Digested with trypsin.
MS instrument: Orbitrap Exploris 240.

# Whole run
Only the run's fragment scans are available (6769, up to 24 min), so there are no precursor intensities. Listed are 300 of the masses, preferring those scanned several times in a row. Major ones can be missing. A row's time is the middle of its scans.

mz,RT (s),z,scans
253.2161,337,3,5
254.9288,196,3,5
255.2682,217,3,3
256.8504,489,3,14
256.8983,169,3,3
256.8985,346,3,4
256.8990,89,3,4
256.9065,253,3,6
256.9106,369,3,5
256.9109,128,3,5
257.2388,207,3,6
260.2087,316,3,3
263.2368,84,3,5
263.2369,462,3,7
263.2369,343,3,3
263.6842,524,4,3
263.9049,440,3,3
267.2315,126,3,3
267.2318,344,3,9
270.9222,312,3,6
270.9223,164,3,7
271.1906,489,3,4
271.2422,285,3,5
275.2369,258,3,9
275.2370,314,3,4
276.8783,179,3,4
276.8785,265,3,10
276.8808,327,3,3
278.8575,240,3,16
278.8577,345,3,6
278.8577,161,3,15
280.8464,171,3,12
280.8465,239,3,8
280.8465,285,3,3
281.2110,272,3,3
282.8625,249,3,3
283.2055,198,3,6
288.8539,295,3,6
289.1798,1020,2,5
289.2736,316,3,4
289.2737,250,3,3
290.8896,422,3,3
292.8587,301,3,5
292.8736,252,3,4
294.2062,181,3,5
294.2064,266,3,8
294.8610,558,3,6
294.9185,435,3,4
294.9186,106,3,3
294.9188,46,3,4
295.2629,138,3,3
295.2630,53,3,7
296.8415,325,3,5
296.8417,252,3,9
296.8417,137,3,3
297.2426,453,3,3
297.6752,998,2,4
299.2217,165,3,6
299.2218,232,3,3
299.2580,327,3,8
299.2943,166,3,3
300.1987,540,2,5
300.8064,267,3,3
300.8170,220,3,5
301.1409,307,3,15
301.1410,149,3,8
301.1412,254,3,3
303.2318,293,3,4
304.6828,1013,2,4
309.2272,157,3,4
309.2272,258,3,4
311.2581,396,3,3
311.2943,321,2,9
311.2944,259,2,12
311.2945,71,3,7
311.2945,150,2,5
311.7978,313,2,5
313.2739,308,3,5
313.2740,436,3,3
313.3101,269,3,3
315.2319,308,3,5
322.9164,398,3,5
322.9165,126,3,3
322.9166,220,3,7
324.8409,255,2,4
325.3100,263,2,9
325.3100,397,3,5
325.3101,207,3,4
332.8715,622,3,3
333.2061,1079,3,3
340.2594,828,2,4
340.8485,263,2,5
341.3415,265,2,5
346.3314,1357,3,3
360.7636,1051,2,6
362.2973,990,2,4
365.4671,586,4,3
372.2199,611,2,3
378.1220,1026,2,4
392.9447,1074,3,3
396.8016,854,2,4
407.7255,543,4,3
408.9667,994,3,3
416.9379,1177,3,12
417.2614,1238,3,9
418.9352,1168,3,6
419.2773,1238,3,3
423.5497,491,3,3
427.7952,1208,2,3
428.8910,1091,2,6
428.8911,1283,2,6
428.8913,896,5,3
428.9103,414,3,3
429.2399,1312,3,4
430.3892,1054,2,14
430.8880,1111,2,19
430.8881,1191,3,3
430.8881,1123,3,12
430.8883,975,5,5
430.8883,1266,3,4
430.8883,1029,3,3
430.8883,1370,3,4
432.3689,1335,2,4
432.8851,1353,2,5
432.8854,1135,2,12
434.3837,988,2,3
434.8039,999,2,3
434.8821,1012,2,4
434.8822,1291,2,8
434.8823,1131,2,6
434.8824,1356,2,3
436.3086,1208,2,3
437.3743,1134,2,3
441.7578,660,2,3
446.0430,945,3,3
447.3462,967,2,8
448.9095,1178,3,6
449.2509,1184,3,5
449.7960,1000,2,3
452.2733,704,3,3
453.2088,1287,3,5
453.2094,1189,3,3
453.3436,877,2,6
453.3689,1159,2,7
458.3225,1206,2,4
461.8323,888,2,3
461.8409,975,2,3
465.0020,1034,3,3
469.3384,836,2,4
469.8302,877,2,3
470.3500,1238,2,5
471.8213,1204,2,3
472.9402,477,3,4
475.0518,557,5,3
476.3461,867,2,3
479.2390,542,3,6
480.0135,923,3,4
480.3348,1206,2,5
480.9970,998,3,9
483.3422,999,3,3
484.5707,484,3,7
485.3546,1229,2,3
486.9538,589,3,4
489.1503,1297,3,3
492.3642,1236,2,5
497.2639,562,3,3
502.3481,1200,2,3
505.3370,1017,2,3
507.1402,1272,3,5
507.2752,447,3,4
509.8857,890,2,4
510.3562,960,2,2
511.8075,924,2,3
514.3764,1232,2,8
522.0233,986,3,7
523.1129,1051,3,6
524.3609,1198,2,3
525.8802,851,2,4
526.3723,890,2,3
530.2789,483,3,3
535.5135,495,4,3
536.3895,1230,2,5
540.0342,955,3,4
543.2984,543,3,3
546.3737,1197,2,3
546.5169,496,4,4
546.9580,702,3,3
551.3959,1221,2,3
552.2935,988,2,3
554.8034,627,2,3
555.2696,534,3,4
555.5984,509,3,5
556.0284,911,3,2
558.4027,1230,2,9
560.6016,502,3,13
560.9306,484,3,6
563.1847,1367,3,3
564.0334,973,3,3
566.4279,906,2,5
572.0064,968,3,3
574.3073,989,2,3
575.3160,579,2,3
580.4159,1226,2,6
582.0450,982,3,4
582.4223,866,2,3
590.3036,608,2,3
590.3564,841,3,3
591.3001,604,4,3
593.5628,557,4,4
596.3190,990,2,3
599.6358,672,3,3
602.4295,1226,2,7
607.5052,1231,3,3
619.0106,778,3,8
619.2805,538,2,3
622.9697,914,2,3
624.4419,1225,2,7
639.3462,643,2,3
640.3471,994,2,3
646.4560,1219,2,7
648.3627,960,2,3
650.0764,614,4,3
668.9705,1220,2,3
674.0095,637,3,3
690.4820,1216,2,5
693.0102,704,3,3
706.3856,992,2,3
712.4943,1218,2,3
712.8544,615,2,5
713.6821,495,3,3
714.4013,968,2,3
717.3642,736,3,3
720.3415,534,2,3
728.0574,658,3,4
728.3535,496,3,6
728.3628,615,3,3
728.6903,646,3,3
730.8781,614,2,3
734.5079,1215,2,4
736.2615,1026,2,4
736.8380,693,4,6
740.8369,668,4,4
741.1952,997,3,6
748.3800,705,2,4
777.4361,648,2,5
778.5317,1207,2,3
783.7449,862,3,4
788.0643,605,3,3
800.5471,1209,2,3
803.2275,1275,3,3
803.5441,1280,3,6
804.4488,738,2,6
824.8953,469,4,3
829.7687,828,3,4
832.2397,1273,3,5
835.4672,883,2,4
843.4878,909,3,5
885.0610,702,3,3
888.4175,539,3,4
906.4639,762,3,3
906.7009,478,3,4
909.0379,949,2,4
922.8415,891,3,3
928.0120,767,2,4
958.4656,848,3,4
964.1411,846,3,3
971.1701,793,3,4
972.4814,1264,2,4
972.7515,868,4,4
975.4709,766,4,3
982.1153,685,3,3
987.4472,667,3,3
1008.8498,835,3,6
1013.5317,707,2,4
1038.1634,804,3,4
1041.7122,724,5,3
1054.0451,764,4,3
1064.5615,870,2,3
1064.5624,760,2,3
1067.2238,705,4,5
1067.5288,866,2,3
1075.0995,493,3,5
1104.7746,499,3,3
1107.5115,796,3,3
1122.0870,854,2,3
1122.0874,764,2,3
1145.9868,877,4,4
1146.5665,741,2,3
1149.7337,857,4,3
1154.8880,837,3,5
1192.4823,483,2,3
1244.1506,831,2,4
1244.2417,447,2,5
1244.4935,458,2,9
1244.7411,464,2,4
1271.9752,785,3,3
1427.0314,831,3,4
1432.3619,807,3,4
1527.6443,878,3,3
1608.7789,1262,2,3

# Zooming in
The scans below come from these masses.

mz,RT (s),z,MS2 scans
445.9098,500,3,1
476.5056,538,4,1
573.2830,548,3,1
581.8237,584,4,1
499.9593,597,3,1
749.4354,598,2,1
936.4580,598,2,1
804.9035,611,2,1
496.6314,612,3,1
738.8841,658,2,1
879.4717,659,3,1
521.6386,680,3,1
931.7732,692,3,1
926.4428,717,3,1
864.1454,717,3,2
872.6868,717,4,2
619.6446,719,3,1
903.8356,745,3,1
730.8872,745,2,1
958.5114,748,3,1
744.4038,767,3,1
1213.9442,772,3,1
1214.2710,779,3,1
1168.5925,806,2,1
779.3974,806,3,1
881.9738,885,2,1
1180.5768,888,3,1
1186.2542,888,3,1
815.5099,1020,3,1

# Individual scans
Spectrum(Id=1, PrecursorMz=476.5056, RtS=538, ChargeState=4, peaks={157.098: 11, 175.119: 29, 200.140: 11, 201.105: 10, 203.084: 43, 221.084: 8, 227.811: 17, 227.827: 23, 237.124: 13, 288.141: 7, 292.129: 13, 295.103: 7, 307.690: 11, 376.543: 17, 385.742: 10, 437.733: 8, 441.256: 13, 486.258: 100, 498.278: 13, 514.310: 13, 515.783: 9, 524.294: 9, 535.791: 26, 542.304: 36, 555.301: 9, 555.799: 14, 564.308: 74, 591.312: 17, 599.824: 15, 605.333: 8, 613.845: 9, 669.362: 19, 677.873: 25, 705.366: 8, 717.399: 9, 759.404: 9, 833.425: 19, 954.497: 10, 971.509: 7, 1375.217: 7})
Matches: {"RVGGATYQVPMEVRPSR": "secure"}
Explained peaks: 157.098 is int. VG | 175.119 is y1+ | 292.129 is int. YQ | 307.690 is y5++ | 437.733 is y7++ | 441.256 is b5+ | 486.258 is y8++ | 498.278 is y4-NH3+ | 514.310 is a6+ | 524.294 is b6-H2O+ | 535.791 is y9++ | 542.304 is b6+ | 591.312 is y10-NH3++ | 599.824 is y10++ | 705.366 is b7+ | 833.425 is b8+ | 971.509 is y8+

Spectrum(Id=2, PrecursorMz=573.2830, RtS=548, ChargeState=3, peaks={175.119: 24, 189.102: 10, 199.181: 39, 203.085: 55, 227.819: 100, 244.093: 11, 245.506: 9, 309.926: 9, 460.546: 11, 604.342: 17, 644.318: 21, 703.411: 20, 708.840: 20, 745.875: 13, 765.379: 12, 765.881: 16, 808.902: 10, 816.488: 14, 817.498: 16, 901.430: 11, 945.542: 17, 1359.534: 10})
Matches: {"TSLENEEVRDQLER": "probable"}
Explained peaks: 175.119 is y1+ | 644.318 is y10++ | 708.840 is y11++ | 765.379 is y12++ | 765.881 is y12++ isotope | 808.902 is y13++
Looks chimeric with: LIDQSSQEIVETAKR (3+), giving 604.342 is y5+ | 703.411 is y6+ | 816.488 is y7+ | 901.430 is b8+ | 945.542 is y8+

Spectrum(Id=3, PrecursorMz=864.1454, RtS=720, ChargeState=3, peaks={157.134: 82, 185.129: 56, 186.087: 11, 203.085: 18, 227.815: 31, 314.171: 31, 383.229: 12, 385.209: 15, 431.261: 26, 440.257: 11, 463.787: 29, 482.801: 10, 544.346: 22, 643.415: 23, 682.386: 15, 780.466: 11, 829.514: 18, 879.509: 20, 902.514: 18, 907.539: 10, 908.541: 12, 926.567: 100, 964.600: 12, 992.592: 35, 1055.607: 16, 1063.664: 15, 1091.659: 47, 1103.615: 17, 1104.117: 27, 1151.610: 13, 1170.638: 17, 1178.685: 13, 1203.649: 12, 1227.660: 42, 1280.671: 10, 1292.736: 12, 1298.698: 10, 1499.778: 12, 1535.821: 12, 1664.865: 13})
Matches: {"AIEAPLRQIVSNAGDEPSVVINAVK": "secure"}
Explained peaks: 157.134 is a2+ | 185.129 is b2+ | 186.087 is int. NA | 314.171 is b3+ | 383.229 is int. PSVV | 385.209 is b4+ | 431.261 is y4+ | 440.257 is b8++ | 463.787 is y9++ | 544.346 is y5+ | 643.415 is y6+ | 682.386 is b13++ | 829.514 is y8+ | 879.509 is b8+ | 926.567 is y9+ | 964.600 is a9+ | 992.592 is b9+ | 1055.607 is y10+ | 1063.664 is a10+ | 1091.659 is b10+ | 1103.615 is y21++ | 1104.117 is y21++ isotope | 1170.638 is y11+ | 1178.685 is b11+ | 1203.649 is y23++ | 1227.660 is y12+ | 1292.736 is b12+ | 1298.698 is y13+ | 1499.778 is y15+ | 1535.821 is b15+ | 1664.865 is b16+

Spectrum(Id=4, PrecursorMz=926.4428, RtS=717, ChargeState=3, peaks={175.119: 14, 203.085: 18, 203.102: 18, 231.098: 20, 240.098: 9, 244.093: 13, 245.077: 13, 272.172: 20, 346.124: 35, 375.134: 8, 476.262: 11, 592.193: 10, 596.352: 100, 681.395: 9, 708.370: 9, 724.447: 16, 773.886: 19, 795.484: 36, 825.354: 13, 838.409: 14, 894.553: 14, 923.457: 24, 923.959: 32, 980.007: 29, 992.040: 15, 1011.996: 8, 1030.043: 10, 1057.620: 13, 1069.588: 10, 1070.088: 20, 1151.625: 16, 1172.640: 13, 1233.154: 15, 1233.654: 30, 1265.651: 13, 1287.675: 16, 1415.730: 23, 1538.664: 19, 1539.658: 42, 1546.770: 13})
Matches: {"TEDMDQVLGLEMGADDYVAKPVQPR": "secure"}
Explained peaks: 175.119 is y1+ | 203.102 is a2+ | 231.098 is b2+ | 244.093 is int. DQ | 245.077 is int. ED | 272.172 is y2+ | 346.124 is b3+ | 375.134 is int. MDQ | 592.193 is b5+ | 596.352 is y5+ | 708.370 is y13++ | 724.447 is y6+ | 773.886 is y14++ | 795.484 is y7+ | 838.409 is y15++ | 894.553 is y8+ | 923.457 is y17++ | 923.959 is y17++ isotope | 980.007 is y18++ | 1057.620 is y9+ | 1172.640 is y10+ | 1287.675 is y11+ | 1415.730 is y13+ | 1546.770 is y14+

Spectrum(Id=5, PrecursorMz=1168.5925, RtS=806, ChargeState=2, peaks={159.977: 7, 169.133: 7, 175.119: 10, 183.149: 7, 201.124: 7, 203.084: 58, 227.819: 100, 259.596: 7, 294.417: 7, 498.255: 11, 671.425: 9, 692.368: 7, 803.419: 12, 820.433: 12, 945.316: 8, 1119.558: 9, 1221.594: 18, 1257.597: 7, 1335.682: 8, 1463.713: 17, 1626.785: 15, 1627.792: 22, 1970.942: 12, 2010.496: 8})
Matches: {"VPGITELYELSQADQEQFLR": "probable"}
Explained peaks: 169.133 is a2+ | 175.119 is y1+ | 498.255 is int. PGITE | 692.368 is y5+ | 803.419 is y6-NH3+ | 820.433 is y6+ | 1221.594 is y10+ | 1463.713 is y12+ | 1626.785 is y13+ | 1627.792 is b15-NH3+

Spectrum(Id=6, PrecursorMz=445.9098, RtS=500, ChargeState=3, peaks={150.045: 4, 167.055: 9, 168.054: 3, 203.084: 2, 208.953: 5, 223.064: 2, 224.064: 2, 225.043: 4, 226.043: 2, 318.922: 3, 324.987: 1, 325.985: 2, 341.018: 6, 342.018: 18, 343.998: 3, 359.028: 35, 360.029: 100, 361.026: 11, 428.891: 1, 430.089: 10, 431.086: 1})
Matches: {"AKLGDDAQPHRK": "outside chance"}
Explained peaks: none made

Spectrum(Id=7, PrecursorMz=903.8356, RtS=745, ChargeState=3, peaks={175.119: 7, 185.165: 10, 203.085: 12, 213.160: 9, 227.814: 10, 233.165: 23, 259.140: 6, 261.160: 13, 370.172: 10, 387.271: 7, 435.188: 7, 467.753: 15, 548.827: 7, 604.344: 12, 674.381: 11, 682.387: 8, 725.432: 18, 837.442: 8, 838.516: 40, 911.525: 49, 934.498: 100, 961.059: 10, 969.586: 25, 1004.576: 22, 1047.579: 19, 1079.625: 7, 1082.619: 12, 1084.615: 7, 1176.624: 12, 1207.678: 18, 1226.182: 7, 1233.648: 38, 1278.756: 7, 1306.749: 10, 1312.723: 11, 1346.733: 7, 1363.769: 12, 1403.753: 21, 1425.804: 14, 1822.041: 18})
Matches: {"IVALRGDLPSGQVGLGELPYATDLVR": "secure"}
Explained peaks: 175.119 is y1+ | 185.165 is a2+ | 213.160 is b2+ | 370.172 is int. PSGQ | 387.271 is y3+ | 467.753 is y8++ | 604.344 is b12++ | 674.381 is y6+ | 682.387 is b14++ | 725.432 is b7+ | 837.442 is y7+ | 838.516 is b8+ | 934.498 is y8+ | 1047.579 is y9+ | 1079.625 is b11+ | 1176.624 is y10+ | 1207.678 is b12+ | 1233.648 is y11+ | 1278.756 is a13+ | 1306.749 is b13+ | 1346.733 is y12+ | 1363.769 is b14+ | 1403.753 is y13+

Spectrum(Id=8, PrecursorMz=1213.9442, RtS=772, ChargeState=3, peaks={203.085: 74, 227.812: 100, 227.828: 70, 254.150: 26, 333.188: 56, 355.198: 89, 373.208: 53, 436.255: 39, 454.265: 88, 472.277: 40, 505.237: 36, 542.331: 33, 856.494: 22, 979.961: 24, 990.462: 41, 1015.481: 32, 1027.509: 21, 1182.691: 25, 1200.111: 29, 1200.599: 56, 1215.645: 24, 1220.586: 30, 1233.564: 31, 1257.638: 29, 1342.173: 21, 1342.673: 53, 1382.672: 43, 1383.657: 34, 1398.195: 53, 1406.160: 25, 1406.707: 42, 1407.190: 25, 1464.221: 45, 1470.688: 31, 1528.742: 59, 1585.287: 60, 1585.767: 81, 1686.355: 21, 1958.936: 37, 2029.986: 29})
Matches: {"ATVTVIEDQGNLGSLLAGEEIFYTNGSKLNGDTGR": "uncertain"}
Explained peaks: 254.150 is b3-H2O+ | 333.188 is y3+ | 355.198 is b4-H2O+ | 373.208 is b4+ | 454.265 is b5-H2O+ | 472.277 is b5+ | 505.237 is y5+ | 1200.111 is y23++ | 1342.173 is y26++ | 1342.673 is y26++ isotope | 1382.672 is y13+

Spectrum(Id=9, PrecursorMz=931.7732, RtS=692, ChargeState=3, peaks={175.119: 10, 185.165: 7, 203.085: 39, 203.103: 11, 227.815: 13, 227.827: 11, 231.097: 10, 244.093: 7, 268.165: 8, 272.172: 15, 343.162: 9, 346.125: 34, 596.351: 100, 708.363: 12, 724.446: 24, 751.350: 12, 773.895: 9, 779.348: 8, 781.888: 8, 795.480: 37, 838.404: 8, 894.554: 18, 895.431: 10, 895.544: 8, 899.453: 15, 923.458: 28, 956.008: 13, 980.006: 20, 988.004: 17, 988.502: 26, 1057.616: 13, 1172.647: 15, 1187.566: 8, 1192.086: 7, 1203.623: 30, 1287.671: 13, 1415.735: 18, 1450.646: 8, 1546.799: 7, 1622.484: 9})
Compared with scan 4, this peptide measures about 15.99 Da heavier. The peaks in common include scan 4's y10+, y11+, y13+, y13++, y14++, y15++, y17++ and y18++.
Matches: {"TEDM(+15.99)DQVLGLEMGADDYVAKPVQPR": "secure"}
Explained peaks: 175.119 is y1+ | 203.103 is a2+ | 231.097 is b2+ | 244.093 is int. DQ | 272.172 is y2+ | 343.162 is int. DQV | 346.125 is b3+ | 596.351 is y5+ | 708.363 is y13++ | 724.446 is y6+ | 773.895 is y14++ | 795.480 is y7+ | 838.404 is y15++ | 894.554 is y8+ | 923.458 is y17++ | 980.006 is y18++ | 1057.616 is y9+ | 1172.647 is y10+ | 1287.671 is y11+ | 1415.735 is y13+

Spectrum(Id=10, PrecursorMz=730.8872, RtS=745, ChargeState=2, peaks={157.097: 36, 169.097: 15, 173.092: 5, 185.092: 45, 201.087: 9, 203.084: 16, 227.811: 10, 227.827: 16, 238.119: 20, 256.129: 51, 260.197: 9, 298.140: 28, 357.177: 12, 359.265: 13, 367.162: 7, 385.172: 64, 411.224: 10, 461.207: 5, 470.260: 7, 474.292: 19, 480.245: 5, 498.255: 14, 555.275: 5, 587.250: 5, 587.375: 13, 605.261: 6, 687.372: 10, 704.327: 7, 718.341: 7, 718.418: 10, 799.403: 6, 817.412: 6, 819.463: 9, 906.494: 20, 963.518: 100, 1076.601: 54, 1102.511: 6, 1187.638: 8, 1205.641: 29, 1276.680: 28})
Matches: {"SPAELGSTMLDVLK": "secure"}
Explained peaks: 157.097 is a2+ | 169.097 is int. PA | 173.092 is int. AE-CO | 185.092 is b2+ | 201.087 is int. AE | 238.119 is b3-H2O+ | 256.129 is b3+ | 260.197 is y2+ | 298.140 is int. PAE | 357.177 is a4+ | 359.265 is y3+ | 367.162 is b4-H2O+ | 385.172 is b4+ | 411.224 is int. PAEL | 461.207 is int. TMLD | 470.260 is a5+ | 474.292 is y4+ | 480.245 is b5-H2O+ | 498.255 is b5+ | 555.275 is b6+ | 587.375 is y5+ | 687.372 is y13++ | 718.418 is y6+ | 819.463 is y7+ | 906.494 is y8+ | 963.518 is y9+ | 1076.601 is y10+ | 1102.511 is b11+ | 1187.638 is y11-H2O+ | 1205.641 is y11+ | 1276.680 is y12+

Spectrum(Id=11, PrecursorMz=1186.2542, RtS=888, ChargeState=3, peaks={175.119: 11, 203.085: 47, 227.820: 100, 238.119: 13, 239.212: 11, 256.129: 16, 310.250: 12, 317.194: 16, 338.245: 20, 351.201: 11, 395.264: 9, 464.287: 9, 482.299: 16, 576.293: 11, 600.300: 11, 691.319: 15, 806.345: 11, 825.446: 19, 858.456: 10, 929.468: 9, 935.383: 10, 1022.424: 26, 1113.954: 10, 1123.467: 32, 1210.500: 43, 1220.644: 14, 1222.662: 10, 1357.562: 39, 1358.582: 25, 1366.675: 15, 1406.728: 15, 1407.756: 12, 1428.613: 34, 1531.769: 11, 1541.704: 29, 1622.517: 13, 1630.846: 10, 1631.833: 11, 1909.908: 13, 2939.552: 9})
Matches: {"ALEGTQFSILDENLVGP(+15.99)TILAFSTSEDDMGAAAR picked at isotope +1": "uncertain"}
Explained peaks: 175.119 is y1+ | 317.194 is y3+ | 576.293 is y6+ | 600.300 is b6+ | 691.319 is y7+ | 806.345 is y8+ | 929.468 is b9-H2O+ | 935.383 is y9+ | 1022.424 is y10+ | 1123.467 is y11+ | 1210.500 is y12+ | 1357.562 is y13+ | 1428.613 is y14+ | 1531.769 is b14+ | 1541.704 is y15+ | 1630.846 is b15+

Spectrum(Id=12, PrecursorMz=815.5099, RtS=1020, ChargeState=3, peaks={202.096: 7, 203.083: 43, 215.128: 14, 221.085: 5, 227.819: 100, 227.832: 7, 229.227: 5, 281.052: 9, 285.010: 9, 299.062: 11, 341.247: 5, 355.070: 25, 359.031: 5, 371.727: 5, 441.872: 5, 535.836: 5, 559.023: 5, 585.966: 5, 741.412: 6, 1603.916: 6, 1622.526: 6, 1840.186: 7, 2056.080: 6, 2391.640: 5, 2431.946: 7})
Matches: none found

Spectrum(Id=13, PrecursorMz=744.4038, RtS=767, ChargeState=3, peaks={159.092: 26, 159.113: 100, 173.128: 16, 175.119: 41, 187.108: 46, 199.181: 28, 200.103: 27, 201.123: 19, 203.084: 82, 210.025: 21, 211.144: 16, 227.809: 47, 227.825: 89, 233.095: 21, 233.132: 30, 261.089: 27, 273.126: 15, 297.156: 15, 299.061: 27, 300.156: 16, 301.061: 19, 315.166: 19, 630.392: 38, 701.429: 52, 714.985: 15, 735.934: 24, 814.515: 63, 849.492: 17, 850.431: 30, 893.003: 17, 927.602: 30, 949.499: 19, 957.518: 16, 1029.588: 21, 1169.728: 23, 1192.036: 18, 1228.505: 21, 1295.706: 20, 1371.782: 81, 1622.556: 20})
Matches: {"SVMESGGLVSDELIIGLVKER": "secure"}
Explained peaks: 159.113 is a2+ | 175.119 is y1+ | 187.108 is b2+ | 233.095 is int. ME-CO | 261.089 is int. ME | 315.166 is int. SGGL | 701.429 is y6+ | 735.934 is y13++ | 814.515 is y7+ | 849.492 is y16++ | 893.003 is y17++ | 927.602 is y8+ | 1169.728 is y10+ | 1371.782 is y12+

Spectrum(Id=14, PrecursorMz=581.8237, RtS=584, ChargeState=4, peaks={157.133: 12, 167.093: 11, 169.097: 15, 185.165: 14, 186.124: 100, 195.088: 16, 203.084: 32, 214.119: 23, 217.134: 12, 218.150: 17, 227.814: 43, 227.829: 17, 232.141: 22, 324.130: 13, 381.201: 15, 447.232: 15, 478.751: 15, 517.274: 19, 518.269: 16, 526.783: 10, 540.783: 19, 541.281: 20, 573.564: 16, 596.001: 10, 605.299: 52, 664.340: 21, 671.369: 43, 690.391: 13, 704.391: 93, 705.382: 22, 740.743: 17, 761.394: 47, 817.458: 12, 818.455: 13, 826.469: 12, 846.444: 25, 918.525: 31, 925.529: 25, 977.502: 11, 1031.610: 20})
Matches: {"NVVIDRSFGAPHITKDGVTVAK": "probable"}
Explained peaks: 186.124 is a2+ | 214.119 is b2+ | 218.150 is y2+ | 671.369 is y19+++ | 704.391 is y20+++ | 818.455 is b15++ | 918.525 is y9+ | 1031.610 is y10+

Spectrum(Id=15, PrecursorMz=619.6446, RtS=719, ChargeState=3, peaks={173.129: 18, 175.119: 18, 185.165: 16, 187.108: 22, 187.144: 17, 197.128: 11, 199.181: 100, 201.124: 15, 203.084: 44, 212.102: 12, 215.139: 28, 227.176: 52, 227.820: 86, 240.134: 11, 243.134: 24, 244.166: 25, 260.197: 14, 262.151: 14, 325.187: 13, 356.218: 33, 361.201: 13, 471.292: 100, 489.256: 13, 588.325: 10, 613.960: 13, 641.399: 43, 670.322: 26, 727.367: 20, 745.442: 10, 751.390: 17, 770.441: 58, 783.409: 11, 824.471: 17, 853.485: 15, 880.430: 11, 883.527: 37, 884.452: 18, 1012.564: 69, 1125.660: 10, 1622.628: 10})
Matches: {"DVSKVFETAEYVQWR": "probable"}
Explained peaks: 175.119 is y1+ | 187.108 is a2+ | 361.201 is y2+ | 489.256 is y3+ | 588.325 is y4+ | 751.390 is y5+ | 880.430 is y6+

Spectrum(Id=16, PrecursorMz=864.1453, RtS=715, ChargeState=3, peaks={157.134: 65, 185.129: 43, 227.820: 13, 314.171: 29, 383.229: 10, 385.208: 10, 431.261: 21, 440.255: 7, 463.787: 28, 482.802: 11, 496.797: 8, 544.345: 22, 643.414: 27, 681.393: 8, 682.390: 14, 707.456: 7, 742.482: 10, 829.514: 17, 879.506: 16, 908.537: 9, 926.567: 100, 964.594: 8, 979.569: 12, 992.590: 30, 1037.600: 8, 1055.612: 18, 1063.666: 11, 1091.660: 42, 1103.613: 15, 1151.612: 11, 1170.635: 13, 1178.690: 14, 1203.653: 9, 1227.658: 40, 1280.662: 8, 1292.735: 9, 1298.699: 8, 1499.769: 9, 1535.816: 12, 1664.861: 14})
Same precursor as scan 3 and at about the same time. Shared peaks include scan 3's y9++, y10+, y11+, y12+, y13+, y15+, y21++ and y23++.
Matches: {"AIEAPLRQIVSNAGDEPSVVINAVK": "secure"}
Explained peaks: 157.134 is a2+ | 185.129 is b2+ | 314.171 is b3+ | 383.229 is int. PSVV | 385.208 is b4+ | 431.261 is y4+ | 440.255 is b8++ | 463.787 is y9++ | 496.797 is b9++ | 544.345 is y5+ | 643.414 is y6+ | 682.390 is b13++ | 707.456 is int. PLRQIV | 742.482 is y7+ | 829.514 is y8+ | 879.506 is b8+ | 926.567 is y9+ | 964.594 is a9+ | 992.590 is b9+ | 1037.600 is y10-H2O+ | 1055.612 is y10+ | 1063.666 is a10+ | 1091.660 is b10+ | 1103.613 is y21++ | 1170.635 is y11+ | 1178.690 is b11+ | 1203.653 is y23++ | 1227.658 is y12+ | 1292.735 is b12+ | 1298.699 is y13+ | 1499.769 is y15+ | 1535.816 is b15+ | 1664.861 is b16+

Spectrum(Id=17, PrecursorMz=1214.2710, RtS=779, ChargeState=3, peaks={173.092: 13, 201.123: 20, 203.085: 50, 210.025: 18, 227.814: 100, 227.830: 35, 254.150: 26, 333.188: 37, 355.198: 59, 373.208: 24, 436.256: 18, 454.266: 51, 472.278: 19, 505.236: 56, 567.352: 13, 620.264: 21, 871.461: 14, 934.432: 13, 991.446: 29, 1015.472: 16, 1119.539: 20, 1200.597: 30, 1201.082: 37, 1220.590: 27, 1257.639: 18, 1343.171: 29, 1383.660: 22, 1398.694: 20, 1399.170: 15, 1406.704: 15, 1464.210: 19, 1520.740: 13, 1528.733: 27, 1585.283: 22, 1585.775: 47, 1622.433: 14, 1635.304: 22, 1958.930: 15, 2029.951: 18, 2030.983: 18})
Matches: {"ATVTVIEDQGNLGSLLAGEEIFYTNGSKLN(+0.98)GDTGR": "probable"}
Explained peaks: 173.092 is b2+ | 201.123 is int. TV | 254.150 is b3-H2O+ | 333.188 is y3+ | 355.198 is b4-H2O+ | 373.208 is b4+ | 454.266 is b5-H2O+ | 472.278 is b5+ | 505.236 is y5+ | 567.352 is b6-H2O+ | 620.264 is y6+ | 1015.472 is y19++ | 1119.539 is y11+ | 1200.597 is y23++ | 1220.590 is y12+ | 1383.660 is y13+ | 1406.704 is y27++ | 1464.210 is y28++ | 1528.733 is y29++ | 1585.283 is y30++ | 1585.775 is y30++ isotope | 1958.930 is y18+ | 2029.951 is y19+

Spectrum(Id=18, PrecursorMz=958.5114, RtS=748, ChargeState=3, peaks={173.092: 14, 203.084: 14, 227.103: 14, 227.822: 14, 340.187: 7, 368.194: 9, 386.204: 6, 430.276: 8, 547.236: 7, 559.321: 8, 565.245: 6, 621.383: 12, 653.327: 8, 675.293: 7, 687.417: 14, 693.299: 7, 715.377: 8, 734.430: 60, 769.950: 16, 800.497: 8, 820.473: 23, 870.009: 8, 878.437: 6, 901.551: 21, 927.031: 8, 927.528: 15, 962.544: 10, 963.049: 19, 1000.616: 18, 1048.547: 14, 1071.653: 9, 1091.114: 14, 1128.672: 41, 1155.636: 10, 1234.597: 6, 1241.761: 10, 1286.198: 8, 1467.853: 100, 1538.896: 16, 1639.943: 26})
Matches: {"TAMGGFQGSLANVTAPELGAVTIKEAIAR": "secure"}
Explained peaks: 173.092 is b2+ | 203.084 is int. AM | 227.103 is int. PE | 340.187 is int. PEL | 386.204 is int. QGSL | 430.276 is y4+ | 547.236 is b6-H2O+ | 559.321 is y5+ | 565.245 is b6+ | 621.383 is y12++ | 675.293 is b7-H2O+ | 687.417 is y6+ | 693.299 is b7+ | 734.430 is y14++ | 769.950 is y15++ | 800.497 is y7+ | 820.473 is y16++ | 870.009 is y17++ | 901.551 is y8+ | 927.031 is y18++ | 927.528 is y18++ isotope | 962.544 is y19++ | 963.049 is y19++ isotope | 1000.616 is y9+ | 1071.653 is y10+ | 1091.114 is y22++ | 1128.672 is y11+ | 1234.597 is b13+ | 1241.761 is y12+ | 1467.853 is y14+ | 1538.896 is y15+ | 1639.943 is y16+

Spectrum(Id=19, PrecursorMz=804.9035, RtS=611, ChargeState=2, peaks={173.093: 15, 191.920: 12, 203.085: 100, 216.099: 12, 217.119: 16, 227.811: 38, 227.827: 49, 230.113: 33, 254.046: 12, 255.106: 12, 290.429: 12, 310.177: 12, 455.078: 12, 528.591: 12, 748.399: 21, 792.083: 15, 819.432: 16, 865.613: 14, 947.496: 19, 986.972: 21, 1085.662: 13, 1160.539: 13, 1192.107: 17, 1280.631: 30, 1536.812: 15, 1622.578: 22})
Matches: {"TAGVFDAQATITSGNR": "probable"}
Explained peaks: 173.093 is b2+ | 230.113 is b3+ | 748.399 is y7+ | 819.432 is y8+ | 947.496 is y9+ | 1280.631 is y12+

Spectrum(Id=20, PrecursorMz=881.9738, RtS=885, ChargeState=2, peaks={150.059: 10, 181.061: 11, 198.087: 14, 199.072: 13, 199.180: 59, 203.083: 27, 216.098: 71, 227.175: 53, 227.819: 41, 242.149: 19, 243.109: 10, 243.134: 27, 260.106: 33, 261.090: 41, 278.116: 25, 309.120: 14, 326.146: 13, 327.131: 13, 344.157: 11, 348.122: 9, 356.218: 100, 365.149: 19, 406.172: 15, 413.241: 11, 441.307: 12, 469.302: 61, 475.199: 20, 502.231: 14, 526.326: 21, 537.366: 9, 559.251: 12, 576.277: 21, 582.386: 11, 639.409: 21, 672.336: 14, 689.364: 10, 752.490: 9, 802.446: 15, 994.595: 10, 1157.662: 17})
Matches: {"LIELIGLQNYIQSQM": "secure"}
Explained peaks: 150.059 is y1+ | 198.087 is int. QS-H2O | 199.180 is a2+ | 216.098 is int. QS | 227.175 is b2+ | 242.149 is int. LQ | 243.109 is int. QN | 243.134 is int. IE | 260.106 is y2-H2O+ | 261.090 is y2-NH3+ | 278.116 is y2+ | 326.146 is int. QSQ-H2O | 344.157 is int. QSQ | 348.122 is y3-NH3+ | 356.218 is b3+ | 365.149 is y3+ | 406.172 is int. QNY | 413.241 is int. ELIG | 441.307 is a4+ | 469.302 is b4+ | 475.199 is y4-H2O+ | 582.386 is b5+ | 639.409 is b6+ | 752.490 is b7+ | 994.595 is b9+ | 1157.662 is b10+

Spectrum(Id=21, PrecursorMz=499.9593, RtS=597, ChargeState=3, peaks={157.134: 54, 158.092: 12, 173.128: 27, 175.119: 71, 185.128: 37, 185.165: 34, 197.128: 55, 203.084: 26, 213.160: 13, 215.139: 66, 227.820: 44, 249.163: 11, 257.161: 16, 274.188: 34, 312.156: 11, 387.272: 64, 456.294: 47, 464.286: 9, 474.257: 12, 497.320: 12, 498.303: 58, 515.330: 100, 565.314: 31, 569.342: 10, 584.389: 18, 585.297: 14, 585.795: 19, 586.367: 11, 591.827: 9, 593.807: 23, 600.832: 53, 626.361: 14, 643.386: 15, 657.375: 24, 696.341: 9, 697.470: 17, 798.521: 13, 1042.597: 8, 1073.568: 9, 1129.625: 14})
Matches: {"ALIASDETLKPALR": "secure"}
Explained peaks: 157.134 is a2+ | 158.092 is y1-NH3+ | 175.119 is y1+ | 185.128 is b2+ | 456.294 is y4+ | 464.286 is y8++ | 565.314 is y10++ | 584.389 is y5+ | 591.827 is y11-H2O++ | 600.832 is y11++ | 657.375 is y12++ | 697.470 is y6+ | 798.521 is y7+ | 1129.625 is y10+

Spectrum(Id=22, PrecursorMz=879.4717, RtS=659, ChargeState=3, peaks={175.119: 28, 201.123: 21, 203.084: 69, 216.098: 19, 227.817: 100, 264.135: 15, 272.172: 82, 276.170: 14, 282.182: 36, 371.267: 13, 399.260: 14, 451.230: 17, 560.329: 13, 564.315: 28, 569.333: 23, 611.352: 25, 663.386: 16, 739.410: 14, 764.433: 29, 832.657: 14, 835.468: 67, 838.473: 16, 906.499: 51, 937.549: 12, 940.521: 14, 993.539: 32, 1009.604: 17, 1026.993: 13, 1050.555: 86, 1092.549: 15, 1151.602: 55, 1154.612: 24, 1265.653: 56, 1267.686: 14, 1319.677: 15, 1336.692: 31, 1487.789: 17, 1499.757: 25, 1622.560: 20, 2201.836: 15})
Matches: {"ISVVKGPQTVQYANTGSAATVIFER": "secure"}
Explained peaks: 175.119 is y1+ | 201.123 is b2+ | 216.098 is int. NT | 282.182 is b3-H2O+ | 371.267 is a4+ | 399.260 is b4+ | 451.230 is y3+ | 560.329 is b11-H2O++ | 564.315 is y4+ | 569.333 is b11++ | 663.386 is y5+ | 764.433 is y6+ | 835.468 is y7+ | 906.499 is y8+ | 993.539 is y9+ | 1009.604 is b10+ | 1050.555 is y10+ | 1151.602 is y11+ | 1265.653 is y12+ | 1319.677 is y13-NH3+ | 1336.692 is y13+ | 1499.757 is y14+

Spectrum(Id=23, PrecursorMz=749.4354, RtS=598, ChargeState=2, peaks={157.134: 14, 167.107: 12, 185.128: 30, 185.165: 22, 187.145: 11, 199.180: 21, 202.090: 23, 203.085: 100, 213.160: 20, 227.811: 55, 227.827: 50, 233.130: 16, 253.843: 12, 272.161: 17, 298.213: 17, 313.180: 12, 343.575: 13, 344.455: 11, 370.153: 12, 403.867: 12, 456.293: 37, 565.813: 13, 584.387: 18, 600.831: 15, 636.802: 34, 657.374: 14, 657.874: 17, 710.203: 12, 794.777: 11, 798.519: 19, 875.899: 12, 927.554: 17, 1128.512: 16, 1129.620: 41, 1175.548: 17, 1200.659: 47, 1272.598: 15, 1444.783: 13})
Same neutral mass as scan 21, at another charge and at about the same time. Recurring here: that scan's b2+, y4+, y5+, y7+, y10+, y11++ and y12++.
Matches: {"ALIASDETLKPALR": "secure"}
Explained peaks: 157.134 is a2+ | 185.128 is b2+ | 272.161 is int. IAS | 298.213 is b3+ | 456.293 is y4+ | 584.387 is y5+ | 600.831 is y11++ | 657.374 is y12++ | 657.874 is y12++ isotope | 798.519 is y7+ | 927.554 is y8+ | 1129.620 is y10+ | 1200.659 is y11+

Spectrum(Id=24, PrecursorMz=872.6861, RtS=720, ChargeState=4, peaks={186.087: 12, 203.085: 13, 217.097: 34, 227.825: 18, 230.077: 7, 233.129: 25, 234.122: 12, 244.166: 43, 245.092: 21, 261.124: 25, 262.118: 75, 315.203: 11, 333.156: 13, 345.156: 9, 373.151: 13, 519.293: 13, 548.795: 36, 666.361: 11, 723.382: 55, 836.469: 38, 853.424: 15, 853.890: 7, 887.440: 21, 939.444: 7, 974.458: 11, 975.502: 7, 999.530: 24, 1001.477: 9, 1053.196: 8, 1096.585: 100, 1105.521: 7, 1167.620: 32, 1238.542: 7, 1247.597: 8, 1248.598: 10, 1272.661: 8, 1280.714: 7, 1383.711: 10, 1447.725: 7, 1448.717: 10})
Matches: unassigned

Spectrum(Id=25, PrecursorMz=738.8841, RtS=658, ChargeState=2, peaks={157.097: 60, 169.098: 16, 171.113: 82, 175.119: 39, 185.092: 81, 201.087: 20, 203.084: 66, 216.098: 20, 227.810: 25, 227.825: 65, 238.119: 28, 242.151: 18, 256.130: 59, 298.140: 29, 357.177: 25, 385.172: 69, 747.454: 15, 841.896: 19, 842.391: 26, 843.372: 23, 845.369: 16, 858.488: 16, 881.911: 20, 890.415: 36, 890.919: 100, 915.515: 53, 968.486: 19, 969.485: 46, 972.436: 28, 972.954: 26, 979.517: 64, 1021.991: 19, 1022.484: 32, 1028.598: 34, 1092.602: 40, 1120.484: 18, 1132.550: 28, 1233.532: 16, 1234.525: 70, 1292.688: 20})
Against scan 10, the neutral mass is about 15.99 Da heavier. Shared peaks include scan 10's b2+, b3+ and b4+. Moved by the same mass: that scan's y9+ to 979.517, y10+ to 1092.602, y12+ to 1292.688.
Matches: {"SPAELGSTM(+15.99)LDVLK": "probable"}
Explained peaks: 157.097 is a2+ | 185.092 is b2+ | 238.119 is b3-H2O+ | 256.130 is b3+ | 298.140 is int. PAE | 357.177 is a4+ | 385.172 is b4+ | 915.515 is y9-CH4SO+ | 979.517 is y9+ | 1028.598 is y10-CH4SO+ | 1092.602 is y10+ | 1292.688 is y12+

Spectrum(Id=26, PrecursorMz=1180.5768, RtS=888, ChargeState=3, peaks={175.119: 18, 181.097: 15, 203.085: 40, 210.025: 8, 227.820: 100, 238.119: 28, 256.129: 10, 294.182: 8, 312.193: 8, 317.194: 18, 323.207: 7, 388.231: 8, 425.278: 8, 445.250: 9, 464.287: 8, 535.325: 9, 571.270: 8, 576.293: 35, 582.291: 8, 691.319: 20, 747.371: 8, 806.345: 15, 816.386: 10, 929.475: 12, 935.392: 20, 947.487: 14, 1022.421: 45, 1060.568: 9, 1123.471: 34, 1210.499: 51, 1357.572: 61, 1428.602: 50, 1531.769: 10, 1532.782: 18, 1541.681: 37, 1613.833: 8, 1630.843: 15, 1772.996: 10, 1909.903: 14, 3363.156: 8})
Matches: {"ALEGTQFSILDENLVGPTILAFSTSEDDMGAAAR": "secure"}
Explained peaks: 175.119 is y1+ | 238.119 is int. GPT-H2O | 256.129 is int. GPT | 294.182 is int. PTI-H2O | 312.193 is int. PTI | 317.194 is y3+ | 388.231 is y4+ | 425.278 is int. PTIL | 445.250 is y5+ | 576.293 is y6+ | 582.291 is b6-H2O+ | 691.319 is y7+ | 747.371 is b7+ | 806.345 is y8+ | 816.386 is b8-H2O+ | 929.475 is b9-H2O+ | 935.392 is y9+ | 947.487 is b9+ | 1022.421 is y10+ | 1060.568 is b10+ | 1123.471 is y11+ | 1210.499 is y12+ | 1357.572 is y13+ | 1428.602 is y14+ | 1531.769 is b14+ | 1532.782 is b14+ isotope | 1541.681 is y15+ | 1630.843 is b15+ | 1909.903 is y19+

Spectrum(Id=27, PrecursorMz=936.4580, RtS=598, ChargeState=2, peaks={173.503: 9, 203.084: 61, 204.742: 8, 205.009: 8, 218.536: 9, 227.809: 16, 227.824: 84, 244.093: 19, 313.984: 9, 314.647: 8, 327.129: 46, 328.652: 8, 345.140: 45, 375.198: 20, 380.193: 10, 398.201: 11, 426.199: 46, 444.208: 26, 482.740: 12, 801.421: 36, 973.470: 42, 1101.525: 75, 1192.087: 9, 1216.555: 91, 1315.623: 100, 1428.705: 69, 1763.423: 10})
Matches: {"ENTVIVDGAGDANQIAER": "secure"}
Explained peaks: 244.093 is b2+ | 327.129 is b3-H2O+ | 345.140 is b3+ | 375.198 is y3+ | 426.199 is b4-H2O+ | 444.208 is b4+ | 801.421 is y7+ | 973.470 is y9+ | 1101.525 is y11+ | 1216.555 is y12+ | 1315.623 is y13+ | 1428.705 is y14+

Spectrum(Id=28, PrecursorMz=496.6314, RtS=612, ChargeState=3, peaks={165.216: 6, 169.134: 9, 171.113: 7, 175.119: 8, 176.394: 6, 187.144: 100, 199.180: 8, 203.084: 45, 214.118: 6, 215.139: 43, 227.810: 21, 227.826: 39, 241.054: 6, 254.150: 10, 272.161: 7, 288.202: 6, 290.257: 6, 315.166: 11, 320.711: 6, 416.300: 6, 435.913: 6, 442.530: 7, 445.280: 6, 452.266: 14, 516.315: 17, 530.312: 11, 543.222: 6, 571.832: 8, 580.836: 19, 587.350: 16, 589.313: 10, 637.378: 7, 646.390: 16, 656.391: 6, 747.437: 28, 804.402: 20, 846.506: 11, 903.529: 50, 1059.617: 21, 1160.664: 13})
Matches: {"TLLTGVGVTTEKLR": "secure"}
Explained peaks: 175.119 is y1+ | 187.144 is a2+ | 214.118 is int. GVG | 215.139 is b2+ | 254.150 is int. LTG-H2O | 272.161 is int. LTG | 288.202 is y2+ | 315.166 is int. TGVG | 416.300 is y3+ | 452.266 is y8++ | 530.312 is y10++ | 571.832 is y11-H2O++ | 580.836 is y11++ | 637.378 is y12++ | 646.390 is y5+ | 747.437 is y6+ | 846.506 is y7+ | 903.529 is y8+ | 1059.617 is y10+ | 1160.664 is y11+

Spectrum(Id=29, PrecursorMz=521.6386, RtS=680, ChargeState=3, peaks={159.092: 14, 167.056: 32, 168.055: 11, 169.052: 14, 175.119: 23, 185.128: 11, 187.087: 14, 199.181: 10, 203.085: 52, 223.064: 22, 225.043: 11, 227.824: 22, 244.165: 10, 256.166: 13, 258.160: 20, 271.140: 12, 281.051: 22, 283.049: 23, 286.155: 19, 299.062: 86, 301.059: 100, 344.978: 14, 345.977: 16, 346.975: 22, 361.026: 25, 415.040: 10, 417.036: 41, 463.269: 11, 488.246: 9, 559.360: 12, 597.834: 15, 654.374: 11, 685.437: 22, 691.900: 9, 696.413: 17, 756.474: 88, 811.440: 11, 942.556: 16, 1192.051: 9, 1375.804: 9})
Matches: {"AALLGVNIDHVATLR": "probable"}
Explained peaks: 175.119 is y1+ | 256.166 is b3+ | 559.360 is y5+ | 597.834 is y11++ | 654.374 is y12++ | 696.413 is y6+ | 811.440 is y7+

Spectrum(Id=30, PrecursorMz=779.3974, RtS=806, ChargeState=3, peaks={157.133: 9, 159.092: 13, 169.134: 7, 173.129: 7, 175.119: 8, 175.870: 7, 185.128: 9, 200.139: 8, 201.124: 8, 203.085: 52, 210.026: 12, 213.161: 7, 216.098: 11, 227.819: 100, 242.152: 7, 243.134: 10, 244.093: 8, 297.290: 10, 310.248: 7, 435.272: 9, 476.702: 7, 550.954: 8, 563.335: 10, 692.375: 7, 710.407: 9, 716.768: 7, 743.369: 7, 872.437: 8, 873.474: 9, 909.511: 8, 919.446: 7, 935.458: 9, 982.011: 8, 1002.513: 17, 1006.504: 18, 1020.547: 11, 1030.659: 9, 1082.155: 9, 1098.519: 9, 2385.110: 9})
Matches: {"VPGITELYELSQADQEQFLR": "probable"}
Explained peaks: 169.134 is a2+ | 175.119 is y1+ | 435.272 is y3+ | 563.335 is y4+ | 692.375 is y5+ | 710.407 is b7+ | 873.474 is b8+ | 935.458 is y7+ | 1002.513 is b9+ | 1006.504 is y8+

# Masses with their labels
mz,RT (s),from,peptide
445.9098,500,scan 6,AKLGDDAQPHRK (only a guess)
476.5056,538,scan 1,RVGGATYQVPMEVRPSR
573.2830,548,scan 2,TSLENEEVRDQLER
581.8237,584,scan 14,NVVIDRSFGAPHITKDGVTVAK
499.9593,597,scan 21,ALIASDETLKPALR
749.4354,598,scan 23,ALIASDETLKPALR
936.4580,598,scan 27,ENTVIVDGAGDANQIAER
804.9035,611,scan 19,TAGVFDAQATITSGNR
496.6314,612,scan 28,TLLTGVGVTTEKLR
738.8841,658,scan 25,SPAELGSTM(+15.99)LDVLK
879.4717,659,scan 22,ISVVKGPQTVQYANTGSAATVIFER
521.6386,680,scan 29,AALLGVNIDHVATLR
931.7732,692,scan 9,TEDM(+15.99)DQVLGLEMGADDYVAKPVQPR
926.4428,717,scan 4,TEDMDQVLGLEMGADDYVAKPVQPR
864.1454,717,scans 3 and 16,AIEAPLRQIVSNAGDEPSVVINAVK
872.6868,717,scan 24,unlabelled
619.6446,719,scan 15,DVSKVFETAEYVQWR
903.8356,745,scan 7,IVALRGDLPSGQVGLGELPYATDLVR
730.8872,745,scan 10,SPAELGSTMLDVLK
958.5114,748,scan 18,TAMGGFQGSLANVTAPELGAVTIKEAIAR
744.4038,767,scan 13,SVMESGGLVSDELIIGLVKER
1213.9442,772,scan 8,ATVTVIEDQGNLGSLLAGEEIFYTNGSKLNGDTGR (uncertain)
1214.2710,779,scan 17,ATVTVIEDQGNLGSLLAGEEIFYTNGSKLN(+0.98)GDTGR
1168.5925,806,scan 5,VPGITELYELSQADQEQFLR
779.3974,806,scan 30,VPGITELYELSQADQEQFLR
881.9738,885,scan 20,LIELIGLQNYIQSQM
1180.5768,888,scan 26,ALEGTQFSILDENLVGPTILAFSTSEDDMGAAAR
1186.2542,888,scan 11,ALEGTQFSILDENLVGP(+15.99)TILAFSTSEDDMGAAAR picked at isotope +1 (uncertain)
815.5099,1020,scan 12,unlabelled